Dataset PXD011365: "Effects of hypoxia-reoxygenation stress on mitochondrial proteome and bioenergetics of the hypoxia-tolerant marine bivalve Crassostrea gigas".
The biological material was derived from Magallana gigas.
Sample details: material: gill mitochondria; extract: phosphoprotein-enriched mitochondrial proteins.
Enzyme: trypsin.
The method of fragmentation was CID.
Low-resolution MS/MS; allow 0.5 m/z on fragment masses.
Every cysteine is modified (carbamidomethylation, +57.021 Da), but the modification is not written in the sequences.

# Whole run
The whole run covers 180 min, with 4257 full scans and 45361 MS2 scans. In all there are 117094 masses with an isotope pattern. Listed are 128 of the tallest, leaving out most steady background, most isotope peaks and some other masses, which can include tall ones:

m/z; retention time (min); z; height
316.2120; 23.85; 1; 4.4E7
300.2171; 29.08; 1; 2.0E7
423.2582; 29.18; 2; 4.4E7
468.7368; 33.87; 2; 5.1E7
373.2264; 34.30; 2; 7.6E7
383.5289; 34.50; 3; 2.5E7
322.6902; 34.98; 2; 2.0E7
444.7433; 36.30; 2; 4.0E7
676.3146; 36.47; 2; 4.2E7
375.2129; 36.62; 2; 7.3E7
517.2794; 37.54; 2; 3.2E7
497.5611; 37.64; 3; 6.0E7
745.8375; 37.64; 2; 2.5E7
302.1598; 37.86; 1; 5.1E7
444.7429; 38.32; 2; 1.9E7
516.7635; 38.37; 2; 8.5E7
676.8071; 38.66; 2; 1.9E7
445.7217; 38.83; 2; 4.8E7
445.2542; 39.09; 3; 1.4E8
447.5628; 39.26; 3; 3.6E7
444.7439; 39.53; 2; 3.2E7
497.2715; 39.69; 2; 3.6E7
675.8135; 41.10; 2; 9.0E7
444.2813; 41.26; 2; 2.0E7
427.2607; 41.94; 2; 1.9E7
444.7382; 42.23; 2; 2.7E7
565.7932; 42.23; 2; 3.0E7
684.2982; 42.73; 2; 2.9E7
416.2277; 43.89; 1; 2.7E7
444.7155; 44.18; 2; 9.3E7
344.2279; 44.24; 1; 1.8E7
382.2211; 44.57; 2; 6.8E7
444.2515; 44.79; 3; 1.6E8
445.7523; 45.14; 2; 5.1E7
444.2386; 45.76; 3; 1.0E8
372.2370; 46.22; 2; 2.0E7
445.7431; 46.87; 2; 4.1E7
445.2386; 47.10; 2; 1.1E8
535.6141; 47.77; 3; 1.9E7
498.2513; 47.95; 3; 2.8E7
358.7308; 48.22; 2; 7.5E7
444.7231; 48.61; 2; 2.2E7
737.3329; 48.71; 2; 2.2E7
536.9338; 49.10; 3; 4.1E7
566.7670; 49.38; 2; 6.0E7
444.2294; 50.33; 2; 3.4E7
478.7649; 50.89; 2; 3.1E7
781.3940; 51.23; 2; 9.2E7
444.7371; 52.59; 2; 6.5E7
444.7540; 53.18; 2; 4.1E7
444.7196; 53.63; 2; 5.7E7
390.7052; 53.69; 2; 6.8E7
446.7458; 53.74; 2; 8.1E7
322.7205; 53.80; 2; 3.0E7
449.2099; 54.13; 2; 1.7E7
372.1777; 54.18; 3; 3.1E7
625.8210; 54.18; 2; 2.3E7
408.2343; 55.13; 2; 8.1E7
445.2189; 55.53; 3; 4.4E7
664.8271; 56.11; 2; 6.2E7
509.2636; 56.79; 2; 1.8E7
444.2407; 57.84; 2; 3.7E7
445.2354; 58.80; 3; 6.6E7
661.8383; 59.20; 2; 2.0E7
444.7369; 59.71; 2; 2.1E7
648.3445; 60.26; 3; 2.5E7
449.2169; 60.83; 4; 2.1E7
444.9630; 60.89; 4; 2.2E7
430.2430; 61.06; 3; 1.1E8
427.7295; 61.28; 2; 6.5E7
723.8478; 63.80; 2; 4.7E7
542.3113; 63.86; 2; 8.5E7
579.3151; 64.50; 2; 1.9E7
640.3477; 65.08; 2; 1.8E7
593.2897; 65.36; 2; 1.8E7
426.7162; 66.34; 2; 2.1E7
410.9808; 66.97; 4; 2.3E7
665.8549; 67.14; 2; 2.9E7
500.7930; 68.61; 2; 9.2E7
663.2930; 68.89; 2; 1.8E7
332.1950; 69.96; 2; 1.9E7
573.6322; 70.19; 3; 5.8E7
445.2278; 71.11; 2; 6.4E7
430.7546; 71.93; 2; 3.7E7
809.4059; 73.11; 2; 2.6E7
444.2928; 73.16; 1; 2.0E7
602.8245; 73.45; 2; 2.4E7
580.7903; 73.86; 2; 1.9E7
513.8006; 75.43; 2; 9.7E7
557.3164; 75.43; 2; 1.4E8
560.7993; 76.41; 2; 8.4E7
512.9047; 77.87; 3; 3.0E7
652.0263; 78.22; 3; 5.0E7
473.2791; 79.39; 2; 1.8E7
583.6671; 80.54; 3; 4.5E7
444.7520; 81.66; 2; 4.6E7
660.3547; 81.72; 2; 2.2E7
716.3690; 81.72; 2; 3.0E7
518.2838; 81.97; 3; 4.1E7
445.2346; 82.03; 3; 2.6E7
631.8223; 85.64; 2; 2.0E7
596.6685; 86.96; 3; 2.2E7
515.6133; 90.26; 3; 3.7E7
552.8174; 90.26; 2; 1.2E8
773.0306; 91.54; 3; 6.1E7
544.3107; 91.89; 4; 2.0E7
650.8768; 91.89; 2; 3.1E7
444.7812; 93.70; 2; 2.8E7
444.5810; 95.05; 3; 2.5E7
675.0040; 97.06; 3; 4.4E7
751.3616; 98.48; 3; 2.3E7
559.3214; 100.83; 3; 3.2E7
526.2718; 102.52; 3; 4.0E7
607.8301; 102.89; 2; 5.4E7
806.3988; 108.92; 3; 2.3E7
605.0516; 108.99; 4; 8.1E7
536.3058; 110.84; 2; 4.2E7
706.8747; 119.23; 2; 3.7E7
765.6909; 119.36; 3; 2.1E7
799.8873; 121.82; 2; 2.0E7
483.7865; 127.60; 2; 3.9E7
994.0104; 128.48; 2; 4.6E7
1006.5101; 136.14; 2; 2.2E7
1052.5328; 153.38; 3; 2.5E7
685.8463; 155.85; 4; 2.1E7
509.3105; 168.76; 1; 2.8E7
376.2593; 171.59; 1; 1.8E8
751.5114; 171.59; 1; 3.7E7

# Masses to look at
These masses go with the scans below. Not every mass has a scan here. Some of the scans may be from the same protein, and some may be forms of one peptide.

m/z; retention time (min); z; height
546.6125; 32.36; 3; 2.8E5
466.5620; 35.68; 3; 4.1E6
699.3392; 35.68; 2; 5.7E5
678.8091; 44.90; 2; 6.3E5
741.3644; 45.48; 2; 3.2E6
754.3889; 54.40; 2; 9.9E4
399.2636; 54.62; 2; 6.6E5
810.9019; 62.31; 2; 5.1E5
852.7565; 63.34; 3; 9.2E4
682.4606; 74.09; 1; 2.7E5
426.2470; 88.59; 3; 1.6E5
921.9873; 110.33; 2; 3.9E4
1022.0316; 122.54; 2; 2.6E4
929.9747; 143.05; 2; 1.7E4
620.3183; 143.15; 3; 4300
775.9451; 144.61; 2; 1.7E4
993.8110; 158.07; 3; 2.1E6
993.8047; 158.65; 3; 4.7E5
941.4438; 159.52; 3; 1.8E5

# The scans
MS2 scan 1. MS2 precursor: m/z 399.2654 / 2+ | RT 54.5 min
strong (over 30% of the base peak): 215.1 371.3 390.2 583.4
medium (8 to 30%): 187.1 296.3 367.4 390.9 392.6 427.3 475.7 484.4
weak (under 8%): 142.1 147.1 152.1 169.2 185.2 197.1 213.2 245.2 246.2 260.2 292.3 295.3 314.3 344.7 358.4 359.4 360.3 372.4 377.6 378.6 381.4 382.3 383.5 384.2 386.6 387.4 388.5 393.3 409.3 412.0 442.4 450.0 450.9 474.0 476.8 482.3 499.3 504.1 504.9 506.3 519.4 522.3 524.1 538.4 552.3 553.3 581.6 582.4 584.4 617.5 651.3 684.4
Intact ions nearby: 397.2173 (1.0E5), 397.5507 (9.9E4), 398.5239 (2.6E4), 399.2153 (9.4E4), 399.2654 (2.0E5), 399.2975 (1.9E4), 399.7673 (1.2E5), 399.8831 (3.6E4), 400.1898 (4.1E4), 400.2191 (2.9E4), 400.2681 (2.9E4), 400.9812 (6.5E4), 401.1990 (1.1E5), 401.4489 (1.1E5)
Rank 1: LTVIPVR
Confidence: very high
What each peak is:
390.2 parent-H2O++
583.4 y5
371.3 y3
215.1 b2
484.4 y4
296.3 b3-H2O
427.3 b4
187.1 a2
584.4 y5 M+1
314.3 b3
684.4 y6
197.1 b2-H2O
409.3 b4-H2O
506.3 b5-H2O
372.4 y3 M+1

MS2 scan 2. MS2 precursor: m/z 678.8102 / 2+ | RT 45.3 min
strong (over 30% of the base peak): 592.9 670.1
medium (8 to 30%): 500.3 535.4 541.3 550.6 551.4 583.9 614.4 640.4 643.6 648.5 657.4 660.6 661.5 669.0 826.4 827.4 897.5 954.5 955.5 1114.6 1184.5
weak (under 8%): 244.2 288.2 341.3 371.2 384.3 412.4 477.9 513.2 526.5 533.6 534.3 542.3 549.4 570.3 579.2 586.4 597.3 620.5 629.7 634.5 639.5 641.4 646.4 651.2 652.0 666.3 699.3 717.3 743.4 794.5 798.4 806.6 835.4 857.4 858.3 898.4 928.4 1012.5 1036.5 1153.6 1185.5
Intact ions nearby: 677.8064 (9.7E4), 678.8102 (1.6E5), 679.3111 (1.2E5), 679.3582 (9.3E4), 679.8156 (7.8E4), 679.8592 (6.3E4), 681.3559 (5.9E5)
Rank 1: ATN[+0.9840]GDAWVEAHGK
Confidence: very high
What each peak is:
592.9 y11++
670.1 parent-H2O++
535.4 y10++
643.6 y12++
640.4 y6
826.4 y7
541.3 y5
897.5 y8
583.9 y11-H2O++
1184.5 y11
827.4 y7 M+1
699.3 b7-H2O
798.4 b8-H2O
288.2 b3
513.2 b6-H2O
717.3 b7
1185.5 y11 M+1
898.4 y8 M+1
928.4 b9-NH3
641.4 y6 M+1
1153.6 b11
1012.5 y9
341.3 y3
542.3 y5 M+1

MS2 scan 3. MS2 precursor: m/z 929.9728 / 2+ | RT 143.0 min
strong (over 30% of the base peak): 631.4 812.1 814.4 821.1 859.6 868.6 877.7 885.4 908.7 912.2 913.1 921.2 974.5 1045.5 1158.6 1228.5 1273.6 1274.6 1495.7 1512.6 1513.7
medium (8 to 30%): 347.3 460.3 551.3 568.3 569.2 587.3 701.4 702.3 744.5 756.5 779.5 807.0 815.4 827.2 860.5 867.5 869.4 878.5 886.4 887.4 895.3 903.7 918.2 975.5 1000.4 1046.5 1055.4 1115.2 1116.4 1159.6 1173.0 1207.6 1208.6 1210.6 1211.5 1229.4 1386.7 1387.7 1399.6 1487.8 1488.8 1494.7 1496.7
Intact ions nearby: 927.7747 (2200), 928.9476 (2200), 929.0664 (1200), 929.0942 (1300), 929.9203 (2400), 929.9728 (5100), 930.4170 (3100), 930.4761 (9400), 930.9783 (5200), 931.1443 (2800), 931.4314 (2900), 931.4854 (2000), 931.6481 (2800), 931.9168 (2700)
Rank 1: NDAATLDLADDLGNLKLS
Confidence: very high
What each peak is:
877.7 b17++
1512.6 b15
921.2 parent-H2O++
1513.7 b15 M+1
1273.6 y12
885.4 b9
1045.5 y10
974.5 y9
631.4 y6
1228.5 b12
821.1 b16++
859.6 y8
1274.6 y12 M+1
814.4 b8
1158.6 y11
568.3 b6-H2O
347.3 y3
744.5 y7
1494.7 b15-H2O
1046.5 y10 M+1
1229.4 b12 M+1
886.4 b9 M+1
975.5 y9 M+1
860.5 y8 M+1
701.4 b7
1399.6 b14
1000.4 b10
1488.8 y14 M+1
1386.7 y13
1211.5 b12-NH3
1159.6 y11 M+1
460.3 y4
1487.8 y14
1210.6 b12-H2O
867.5 b9-H2O

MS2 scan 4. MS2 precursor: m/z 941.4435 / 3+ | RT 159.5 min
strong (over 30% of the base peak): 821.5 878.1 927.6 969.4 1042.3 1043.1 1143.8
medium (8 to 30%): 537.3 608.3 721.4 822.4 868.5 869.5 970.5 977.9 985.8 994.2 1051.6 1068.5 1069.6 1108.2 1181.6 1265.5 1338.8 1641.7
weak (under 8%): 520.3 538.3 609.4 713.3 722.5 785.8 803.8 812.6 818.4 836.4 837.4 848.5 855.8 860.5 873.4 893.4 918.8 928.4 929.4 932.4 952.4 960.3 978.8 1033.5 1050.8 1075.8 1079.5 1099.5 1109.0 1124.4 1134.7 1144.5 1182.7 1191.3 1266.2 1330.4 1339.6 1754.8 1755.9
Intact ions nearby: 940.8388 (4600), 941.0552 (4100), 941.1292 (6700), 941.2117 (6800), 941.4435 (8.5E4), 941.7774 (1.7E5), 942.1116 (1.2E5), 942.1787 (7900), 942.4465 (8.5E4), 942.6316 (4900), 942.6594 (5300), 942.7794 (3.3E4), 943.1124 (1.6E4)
Rank 1: STNGDTFLGGEDFDNALVTFLANEFK
Confidence: high
What each peak is:
821.5 b16++
969.4 y8
878.1 b17++
927.6 b18++
1143.8 b22++
1068.5 y9
1108.2 b21++
868.5 y7
608.3 y5
970.5 y8 M+1
537.3 y4
721.4 y6
1265.5 b24++
1069.6 y9 M+1
1051.6 b20++ or y9-NH3
977.9 b19++
1641.7 b16
994.2 y18++
1338.8 b25++
1181.6 y10
722.5 y6 M+1
1079.5 b11
952.4 y8-NH3
836.4 b8
785.8 b15++
1182.7 y10 M+1
1754.8 b17
1134.7 b22-H2O++
609.4 y5 M+1
1755.9 b17 M+1
932.4 b10-H2O
520.3 y4-NH3
538.3 y4 M+1
818.4 b8-H2O
837.4 b8 M+1
893.4 b9

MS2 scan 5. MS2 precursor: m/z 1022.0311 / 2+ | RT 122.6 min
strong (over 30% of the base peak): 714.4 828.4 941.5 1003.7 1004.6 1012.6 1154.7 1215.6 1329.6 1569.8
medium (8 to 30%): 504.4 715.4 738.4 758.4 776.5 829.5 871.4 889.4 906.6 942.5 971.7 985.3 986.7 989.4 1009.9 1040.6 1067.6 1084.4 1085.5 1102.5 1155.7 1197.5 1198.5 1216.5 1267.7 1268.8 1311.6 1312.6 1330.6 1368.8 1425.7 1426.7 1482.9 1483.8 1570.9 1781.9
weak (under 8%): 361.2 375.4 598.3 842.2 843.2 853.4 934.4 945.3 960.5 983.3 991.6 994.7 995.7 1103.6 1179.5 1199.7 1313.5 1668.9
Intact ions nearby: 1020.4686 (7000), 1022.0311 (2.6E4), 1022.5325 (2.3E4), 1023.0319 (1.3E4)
Rank 1: CAEISGGTINVLNPLEISR
Confidence: very high
What each peak is:
828.4 y7
714.4 y6
1154.7 y10
1012.6 parent-H2O++
941.5 y8
1329.6 b13
1569.8 y15
1215.6 b12
1102.5 b11
871.4 b9-H2O
1155.7 y10 M+1
1197.5 b12-H2O
1482.9 y14
715.4 y6 M+1
1426.7 b14
1040.6 y9
889.4 b9
1267.7 y11
1311.6 b13-H2O
829.5 y7 M+1
942.5 y8 M+1
1425.7 y13
1570.9 y15 M+1
1330.6 b13 M+1
758.4 b8-H2O
985.3 b10-H2O
1216.5 b12 M+1
1483.8 y14 M+1
1085.5 b11-NH3
1781.9 b17
1084.4 b11-H2O
906.6 y17++
776.5 y15-H2O++ or b8
504.4 y4
1268.8 y11 M+1
1368.8 y12
361.2 b3
1668.9 b16
842.2 y16++
1103.6 b11 M+1
375.4 y3

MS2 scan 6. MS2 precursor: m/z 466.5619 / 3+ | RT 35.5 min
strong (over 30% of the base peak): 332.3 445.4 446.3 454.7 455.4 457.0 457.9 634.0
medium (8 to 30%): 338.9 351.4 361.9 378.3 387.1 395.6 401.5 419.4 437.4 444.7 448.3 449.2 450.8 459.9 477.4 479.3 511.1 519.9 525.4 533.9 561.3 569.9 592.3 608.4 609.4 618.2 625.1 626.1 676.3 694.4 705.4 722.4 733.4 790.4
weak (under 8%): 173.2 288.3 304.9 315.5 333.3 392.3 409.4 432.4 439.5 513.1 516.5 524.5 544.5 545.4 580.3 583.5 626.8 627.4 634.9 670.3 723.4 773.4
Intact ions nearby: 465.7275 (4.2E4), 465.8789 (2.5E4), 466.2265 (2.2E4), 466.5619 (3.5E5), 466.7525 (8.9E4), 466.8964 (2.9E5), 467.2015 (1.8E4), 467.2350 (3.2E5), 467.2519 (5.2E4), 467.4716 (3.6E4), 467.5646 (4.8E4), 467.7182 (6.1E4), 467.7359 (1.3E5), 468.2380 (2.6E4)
Rank 1: MKETADNYLGQK
Confidence: very high
What each peak is:
445.4 y4
332.3 y3
454.7 y8++
634.0 y11++
446.3 y4 M+1
608.4 y5
533.9 b9++
477.4 b8++
419.4 y7++
338.9 b6++
561.3 b5
676.3 b6
361.9 y6++
722.4 y6
569.9 y10++
790.4 b7
609.4 y5 M+1
705.4 y6-NH3
304.9 y5++
723.4 y6 M+1
773.4 b7-NH3

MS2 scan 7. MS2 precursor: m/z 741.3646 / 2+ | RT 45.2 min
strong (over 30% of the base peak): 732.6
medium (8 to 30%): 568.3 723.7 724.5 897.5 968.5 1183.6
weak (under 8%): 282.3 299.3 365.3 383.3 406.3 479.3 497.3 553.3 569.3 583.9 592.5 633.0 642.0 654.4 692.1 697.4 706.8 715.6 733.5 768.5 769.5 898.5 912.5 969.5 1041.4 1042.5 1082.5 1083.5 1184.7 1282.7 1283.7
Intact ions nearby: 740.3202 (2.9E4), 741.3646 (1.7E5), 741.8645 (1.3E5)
Rank 1: QAVTNAENTFSATK
Confidence: very high
What each peak is:
732.6 parent-H2O++
897.5 y8
968.5 y9
568.3 b6-NH3
1183.6 y11
768.5 y7
1082.5 y10
1184.7 y11 M+1
592.5 y11++
898.5 y8 M+1
406.3 y4
969.5 y9 M+1
1282.7 y12
1083.5 y10 M+1
553.3 y5
654.4 y6
299.3 b3
642.0 y12++
769.5 y7 M+1
569.3 b6-NH3 M+1
1283.7 y12 M+1
912.5 b9-NH3
497.3 b5-NH3

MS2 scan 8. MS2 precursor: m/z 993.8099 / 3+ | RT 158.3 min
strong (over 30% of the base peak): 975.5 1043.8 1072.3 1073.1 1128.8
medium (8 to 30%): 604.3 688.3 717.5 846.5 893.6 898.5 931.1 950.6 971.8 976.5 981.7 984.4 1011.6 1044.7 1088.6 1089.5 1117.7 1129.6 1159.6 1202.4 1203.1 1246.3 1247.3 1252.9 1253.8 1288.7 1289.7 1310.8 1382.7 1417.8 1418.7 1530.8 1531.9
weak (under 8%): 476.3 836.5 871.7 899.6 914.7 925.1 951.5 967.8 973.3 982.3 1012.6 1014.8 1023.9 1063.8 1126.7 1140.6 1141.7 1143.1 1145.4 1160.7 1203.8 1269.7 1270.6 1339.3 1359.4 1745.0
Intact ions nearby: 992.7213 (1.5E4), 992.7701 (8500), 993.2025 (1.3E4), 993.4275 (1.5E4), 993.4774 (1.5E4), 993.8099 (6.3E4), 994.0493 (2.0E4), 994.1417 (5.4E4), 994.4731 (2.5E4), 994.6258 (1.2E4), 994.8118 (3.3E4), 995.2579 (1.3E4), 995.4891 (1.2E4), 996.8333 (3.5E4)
Rank 1: STNGDTFLGGEDFDNALVTFLANEFKR picked at isotope +1
Confidence: very low
Next best: STNGDTFLGGEDFDNALVTFLAN[+0.9840]EFKR (very low); STN[+0.9840]GDTFLGGEDFDNALVTFLANEFKR (very low)
What each peak is under the best match:
1072.3 y19++
1128.8 y20++
1043.8 y18++
1202.4 y21++
931.1 y25+++
1252.9 y22++
950.6 y16++
836.5 b8

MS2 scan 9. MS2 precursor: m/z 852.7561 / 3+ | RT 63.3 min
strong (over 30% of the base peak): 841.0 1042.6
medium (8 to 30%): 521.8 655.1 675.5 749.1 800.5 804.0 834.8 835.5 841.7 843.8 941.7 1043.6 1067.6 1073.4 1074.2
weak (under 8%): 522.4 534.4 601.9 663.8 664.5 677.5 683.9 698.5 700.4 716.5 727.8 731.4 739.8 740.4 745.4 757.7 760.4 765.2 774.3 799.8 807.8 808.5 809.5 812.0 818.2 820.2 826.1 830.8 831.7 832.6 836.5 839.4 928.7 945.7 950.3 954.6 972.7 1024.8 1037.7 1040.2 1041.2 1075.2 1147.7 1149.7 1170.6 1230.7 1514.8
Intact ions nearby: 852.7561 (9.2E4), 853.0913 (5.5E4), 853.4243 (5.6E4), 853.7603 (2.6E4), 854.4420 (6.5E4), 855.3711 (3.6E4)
Rank 1: LQQAGDSGPNVSTASTPGNVSIQEAK
Confidence: high
What each peak is:
1042.6 y10
655.1 b14-H2O++
941.7 b20++
749.1 b16-H2O++
1043.6 y10 M+1
834.8 b18++
1067.6 b11
521.8 y10++
675.5 y6
1514.8 b16
972.7 y20++
1230.7 y12
945.7 y9
745.4 y15++
700.4 b7
740.4 b8-NH3

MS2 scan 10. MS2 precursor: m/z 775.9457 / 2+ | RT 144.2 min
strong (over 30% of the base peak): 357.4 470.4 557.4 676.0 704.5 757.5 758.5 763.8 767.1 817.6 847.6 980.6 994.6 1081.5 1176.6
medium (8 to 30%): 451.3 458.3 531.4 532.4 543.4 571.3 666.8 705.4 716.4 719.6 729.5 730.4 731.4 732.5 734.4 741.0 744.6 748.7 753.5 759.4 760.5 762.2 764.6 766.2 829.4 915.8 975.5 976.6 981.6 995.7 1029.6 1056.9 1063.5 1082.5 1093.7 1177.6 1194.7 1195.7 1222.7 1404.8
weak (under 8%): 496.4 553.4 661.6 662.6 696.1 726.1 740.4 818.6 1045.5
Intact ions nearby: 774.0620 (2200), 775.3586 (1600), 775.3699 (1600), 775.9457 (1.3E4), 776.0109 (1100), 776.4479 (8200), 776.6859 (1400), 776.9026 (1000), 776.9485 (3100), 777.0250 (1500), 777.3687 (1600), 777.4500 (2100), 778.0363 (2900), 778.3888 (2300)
Rank 1: SLQEIYLFSLPIK
Confidence: very high
What each peak is:
980.6 y8
1081.5 b9
470.4 y4
704.5 y6
1176.6 b10-H2O
557.4 y5
767.1 parent-H2O++
357.4 y3
994.6 b8
676.0 y11++
817.6 y7
847.6 b7
1194.7 b10
571.3 b5
734.4 b6
1093.7 y9
1222.7 y10
1404.8 b12
976.6 b8-H2O
716.4 b6-H2O
458.3 b4
1082.5 b9 M+1
1177.6 b10-H2O M+1
829.4 b7-H2O
981.6 y8 M+1
543.4 a5
995.7 b8 M+1
1195.7 b10 M+1
705.4 y6 M+1
553.4 b5-H2O
818.6 y7 M+1

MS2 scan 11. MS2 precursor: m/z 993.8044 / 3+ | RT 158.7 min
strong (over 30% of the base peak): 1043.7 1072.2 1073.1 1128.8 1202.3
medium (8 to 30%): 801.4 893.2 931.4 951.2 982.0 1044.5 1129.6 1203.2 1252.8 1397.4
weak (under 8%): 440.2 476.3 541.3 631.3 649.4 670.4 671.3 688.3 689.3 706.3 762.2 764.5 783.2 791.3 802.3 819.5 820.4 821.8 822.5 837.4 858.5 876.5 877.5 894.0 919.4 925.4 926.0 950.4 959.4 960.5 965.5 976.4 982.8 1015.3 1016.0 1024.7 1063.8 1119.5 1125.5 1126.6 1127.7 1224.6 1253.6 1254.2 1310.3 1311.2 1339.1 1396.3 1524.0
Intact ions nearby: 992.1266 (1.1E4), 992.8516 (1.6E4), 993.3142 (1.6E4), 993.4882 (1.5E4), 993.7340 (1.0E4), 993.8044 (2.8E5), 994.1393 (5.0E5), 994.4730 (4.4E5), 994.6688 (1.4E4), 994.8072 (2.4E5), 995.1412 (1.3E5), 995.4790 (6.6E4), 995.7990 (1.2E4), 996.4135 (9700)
Rank 1: STN[+0.9840]GDTFLGGEDFDNALVTFLANEFKR
Confidence: high
What each peak is:
1072.2 y19++
1128.8 y20++
1202.3 y21++
1043.7 y18++
931.4 y25+++
1252.8 y22++
893.2 y15++
1015.3 y17++
1396.3 y25++
1310.3 y23++
762.2 y13++
1024.7 y8
764.5 y6
1125.5 y9
1126.6 y9 M+1
706.3 b7-H2O
837.4 b8
1224.6 y10

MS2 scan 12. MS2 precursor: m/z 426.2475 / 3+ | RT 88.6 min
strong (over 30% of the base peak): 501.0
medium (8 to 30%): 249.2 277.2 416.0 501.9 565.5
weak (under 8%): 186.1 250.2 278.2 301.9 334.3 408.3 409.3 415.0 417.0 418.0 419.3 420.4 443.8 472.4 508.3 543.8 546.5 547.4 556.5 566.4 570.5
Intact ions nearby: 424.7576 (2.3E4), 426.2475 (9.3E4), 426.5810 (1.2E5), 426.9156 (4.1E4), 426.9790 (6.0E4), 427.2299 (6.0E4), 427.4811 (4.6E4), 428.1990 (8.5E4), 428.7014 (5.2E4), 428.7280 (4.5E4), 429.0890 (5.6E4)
Rank 1: FEGIVESLVKR
Confidence: very high
What each peak is:
501.0 y9++
277.2 b2
249.2 a2
565.5 y10++
416.0 y7++
546.5 b5
420.4 parent-H2O+++
301.9 y5++
547.4 b5 M+1

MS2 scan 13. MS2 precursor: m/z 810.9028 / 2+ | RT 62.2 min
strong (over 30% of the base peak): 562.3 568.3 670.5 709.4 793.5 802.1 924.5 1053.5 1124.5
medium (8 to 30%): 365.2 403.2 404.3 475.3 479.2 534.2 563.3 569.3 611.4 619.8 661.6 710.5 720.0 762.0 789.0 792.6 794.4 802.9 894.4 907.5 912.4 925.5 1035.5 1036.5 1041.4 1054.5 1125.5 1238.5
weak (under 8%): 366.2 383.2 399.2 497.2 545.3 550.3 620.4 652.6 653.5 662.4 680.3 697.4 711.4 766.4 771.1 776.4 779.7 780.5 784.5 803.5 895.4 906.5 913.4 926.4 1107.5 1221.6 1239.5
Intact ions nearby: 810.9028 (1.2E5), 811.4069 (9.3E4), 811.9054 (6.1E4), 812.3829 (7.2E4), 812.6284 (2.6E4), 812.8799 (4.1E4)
Rank 1: [-17.0265]-QAVTNAENTFSATKR
Confidence: very high
What each peak is:
802.1 parent-H2O++
670.5 y12++
568.3 b6
924.5 y8
562.3 y5
1053.5 y9
1124.5 y10
709.4 y6
925.5 y8 M+1
1054.5 y9 M+1
720.0 y13++
1125.5 y10 M+1
563.3 y5 M+1
619.8 y11++
894.4 b9-H2O
569.3 b6 M+1
912.4 b9
1238.5 y11
1036.5 y9-NH3
907.5 y8-NH3
710.5 y6 M+1
365.2 b4-H2O
475.3 y4
479.2 b5-H2O
1035.5 y9-H2O
1041.4 b10-H2O
383.2 b4
1239.5 y11 M+1
680.3 b7-NH3
545.3 y5-NH3
1107.5 y10-NH3
906.5 y8-H2O
1221.6 y11-NH3
497.2 b5
913.4 b9 M+1
697.4 b7
550.3 b6-H2O

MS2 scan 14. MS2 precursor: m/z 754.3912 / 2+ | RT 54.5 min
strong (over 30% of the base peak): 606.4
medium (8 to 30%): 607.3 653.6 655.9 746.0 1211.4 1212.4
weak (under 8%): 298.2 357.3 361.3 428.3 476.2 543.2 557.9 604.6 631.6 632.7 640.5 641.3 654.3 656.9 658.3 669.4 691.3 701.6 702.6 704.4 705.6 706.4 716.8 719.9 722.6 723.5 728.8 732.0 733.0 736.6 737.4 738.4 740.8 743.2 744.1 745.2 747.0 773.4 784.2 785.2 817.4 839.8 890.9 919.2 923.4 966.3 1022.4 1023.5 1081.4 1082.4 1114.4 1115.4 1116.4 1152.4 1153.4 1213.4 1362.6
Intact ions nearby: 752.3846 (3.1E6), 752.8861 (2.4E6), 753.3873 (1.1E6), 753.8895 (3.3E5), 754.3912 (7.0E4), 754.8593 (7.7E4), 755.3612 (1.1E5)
Rank 1: TTPSVVAFTKDGER
Confidence: moderate
What each peak is:
653.6 y12++
705.6 y6
1022.4 y9
476.2 y4

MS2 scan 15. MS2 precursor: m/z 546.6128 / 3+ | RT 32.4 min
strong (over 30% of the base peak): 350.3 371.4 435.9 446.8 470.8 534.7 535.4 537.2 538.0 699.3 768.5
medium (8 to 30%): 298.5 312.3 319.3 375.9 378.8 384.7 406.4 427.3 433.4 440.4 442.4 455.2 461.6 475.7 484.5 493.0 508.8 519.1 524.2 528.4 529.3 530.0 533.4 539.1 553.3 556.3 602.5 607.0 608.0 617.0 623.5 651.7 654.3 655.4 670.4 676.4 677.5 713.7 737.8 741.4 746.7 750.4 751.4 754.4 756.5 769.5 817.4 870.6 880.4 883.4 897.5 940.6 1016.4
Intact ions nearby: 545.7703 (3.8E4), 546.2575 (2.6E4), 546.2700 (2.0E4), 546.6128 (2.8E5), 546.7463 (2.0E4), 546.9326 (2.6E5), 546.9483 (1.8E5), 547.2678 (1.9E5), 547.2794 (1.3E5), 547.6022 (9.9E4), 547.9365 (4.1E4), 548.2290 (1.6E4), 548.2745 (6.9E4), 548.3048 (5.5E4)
Compared with scan 7, the neutral mass is about 156.10 Da heavier. Shared peaks include scan 7's y4, y5, y6, y7 and y8. Shifted by that mass: scan 7's b3 to 455.2 (b4 here).
Rank 1: RQAVTNAENTFSATK
Confidence: very high
What each peak is:
435.9 b8++
371.4 b7++
768.5 y7
746.7 b14++
670.4 b6
493.0 b9++
319.3 y3
455.2 b4
897.5 y8
406.4 y4
741.4 b7 or y14++
654.3 y6
617.0 b11++
553.3 y5
769.5 y7 M+1
870.6 b8
384.7 y7++
556.3 b5

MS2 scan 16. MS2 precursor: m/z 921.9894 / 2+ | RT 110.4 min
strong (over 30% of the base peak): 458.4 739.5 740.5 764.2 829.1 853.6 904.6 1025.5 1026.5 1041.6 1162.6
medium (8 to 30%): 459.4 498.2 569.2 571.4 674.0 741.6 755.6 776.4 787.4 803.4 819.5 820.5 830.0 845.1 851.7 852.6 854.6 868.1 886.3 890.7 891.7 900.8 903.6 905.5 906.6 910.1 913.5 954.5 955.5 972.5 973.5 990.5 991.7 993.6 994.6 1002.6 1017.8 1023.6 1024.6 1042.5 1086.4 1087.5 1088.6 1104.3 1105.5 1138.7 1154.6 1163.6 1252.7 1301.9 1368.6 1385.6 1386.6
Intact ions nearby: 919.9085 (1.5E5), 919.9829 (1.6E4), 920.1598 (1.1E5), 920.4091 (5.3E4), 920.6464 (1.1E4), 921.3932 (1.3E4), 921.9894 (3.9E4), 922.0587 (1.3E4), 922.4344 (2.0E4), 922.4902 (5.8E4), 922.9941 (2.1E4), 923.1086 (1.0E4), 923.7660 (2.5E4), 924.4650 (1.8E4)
Rank 1: SVFQENDGLNPAIAIVR
Confidence: very high
What each peak is:
739.5 y7
853.6 y8
458.4 y4
829.1 y15++
740.5 y7 M+1
854.6 y8 M+1
1023.6 y10
1087.5 b10-NH3
1385.6 b13
1252.7 y12
755.6 y14++
990.5 b9
1086.4 b10-H2O
459.4 y4 M+1
571.4 y5
1088.6 b10-NH3 M+1
803.4 b7-NH3
973.5 b9-NH3
1138.7 y11
991.7 b9 M+1
972.5 b9-H2O
1368.6 b13-NH3

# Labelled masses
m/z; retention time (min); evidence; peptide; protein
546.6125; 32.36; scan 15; RQAVTNAENTFSATK; Stress-70 protein, mitochondrial (K1P9D0)
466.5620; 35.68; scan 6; MKETADNYLGQK; Stress-70 protein, mitochondrial (K1P9D0)
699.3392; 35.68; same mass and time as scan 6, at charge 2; MKETADNYLGQK; Stress-70 protein, mitochondrial (K1P9D0)
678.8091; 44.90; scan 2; ATN[+0.9840]GDAWVEAHGK; Stress-70 protein, mitochondrial (K1P9D0)
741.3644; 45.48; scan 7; QAVTNAENTFSATK; Stress-70 protein, mitochondrial (K1P9D0)
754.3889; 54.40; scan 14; TTPSVVAFTKDGER (uncertain); Stress-70 protein, mitochondrial (K1P9D0), if the peptide is right
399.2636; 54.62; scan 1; LTVIPVR; Small ribosomal subunit protein uS5 (A0A8W8HYK1)
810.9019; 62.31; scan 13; [-17.0265]-QAVTNAENTFSATKR; Stress-70 protein, mitochondrial (K1P9D0)
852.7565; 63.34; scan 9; LQQAGDSGPNVSTASTPGNVSIQEAK; E3 ubiquitin-protein ligase (A0A8W8IE98)
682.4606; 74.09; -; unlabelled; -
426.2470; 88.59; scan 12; FEGIVESLVKR; Stress-70 protein, mitochondrial (K1P9D0)
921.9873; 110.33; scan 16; SVFQENDGLNPAIAIVR; E3 ubiquitin-protein ligase (A0A8W8IE98)
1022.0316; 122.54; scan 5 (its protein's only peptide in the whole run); CAEISGGTINVLNPLEISR; VWFA domain-containing protein (A0A8W8I314) (rests on one peptide)
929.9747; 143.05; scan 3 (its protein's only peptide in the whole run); NDAATLDLADDLGNLKLS; Ran GTPase-activating protein 1 (A0A8W8LF62) (rests on one peptide)
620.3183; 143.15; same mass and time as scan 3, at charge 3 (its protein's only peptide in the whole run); NDAATLDLADDLGNLKLS; Ran GTPase-activating protein 1 (A0A8W8LF62) (rests on one peptide)
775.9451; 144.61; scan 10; SLQEIYLFSLPIK; Small ribosomal subunit protein uS5 (A0A8W8HYK1)
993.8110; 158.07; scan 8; STNGDTFLGGEDFDNALVTFLANEFKR picked at isotope +1 (only a guess); Stress-70 protein, mitochondrial (K1P9D0), if the peptide is right
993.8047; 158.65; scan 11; STN[+0.9840]GDTFLGGEDFDNALVTFLANEFKR; Stress-70 protein, mitochondrial (K1P9D0)
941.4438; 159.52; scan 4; STNGDTFLGGEDFDNALVTFLANEFK; Stress-70 protein, mitochondrial (K1P9D0)

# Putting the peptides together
- Scans 1 and 10: 2 peptides of Small ribosomal subunit protein uS5 (A0A8W8HYK1, Magallana gigas). These scans cover residues 115-127 and 198-204 of its 328 residues.
- Scans 2, 4, 6, 7, 11, 12, 13 and 15: 8 peptides of Stress-70 protein, mitochondrial (CGI_10016162, K1P9D0, Magallana gigas). These scans cover residues 123-138, 163-175, 190-201, 282-308 and 367-377 of its 703 residues. Scans 8 and 14 may belong here too.
- Scans 9 and 16: 2 peptides of E3 ubiquitin-protein ligase (A0A8W8IE98, Magallana gigas). These scans cover residues 240-265 and 959-975 of its 2445 residues.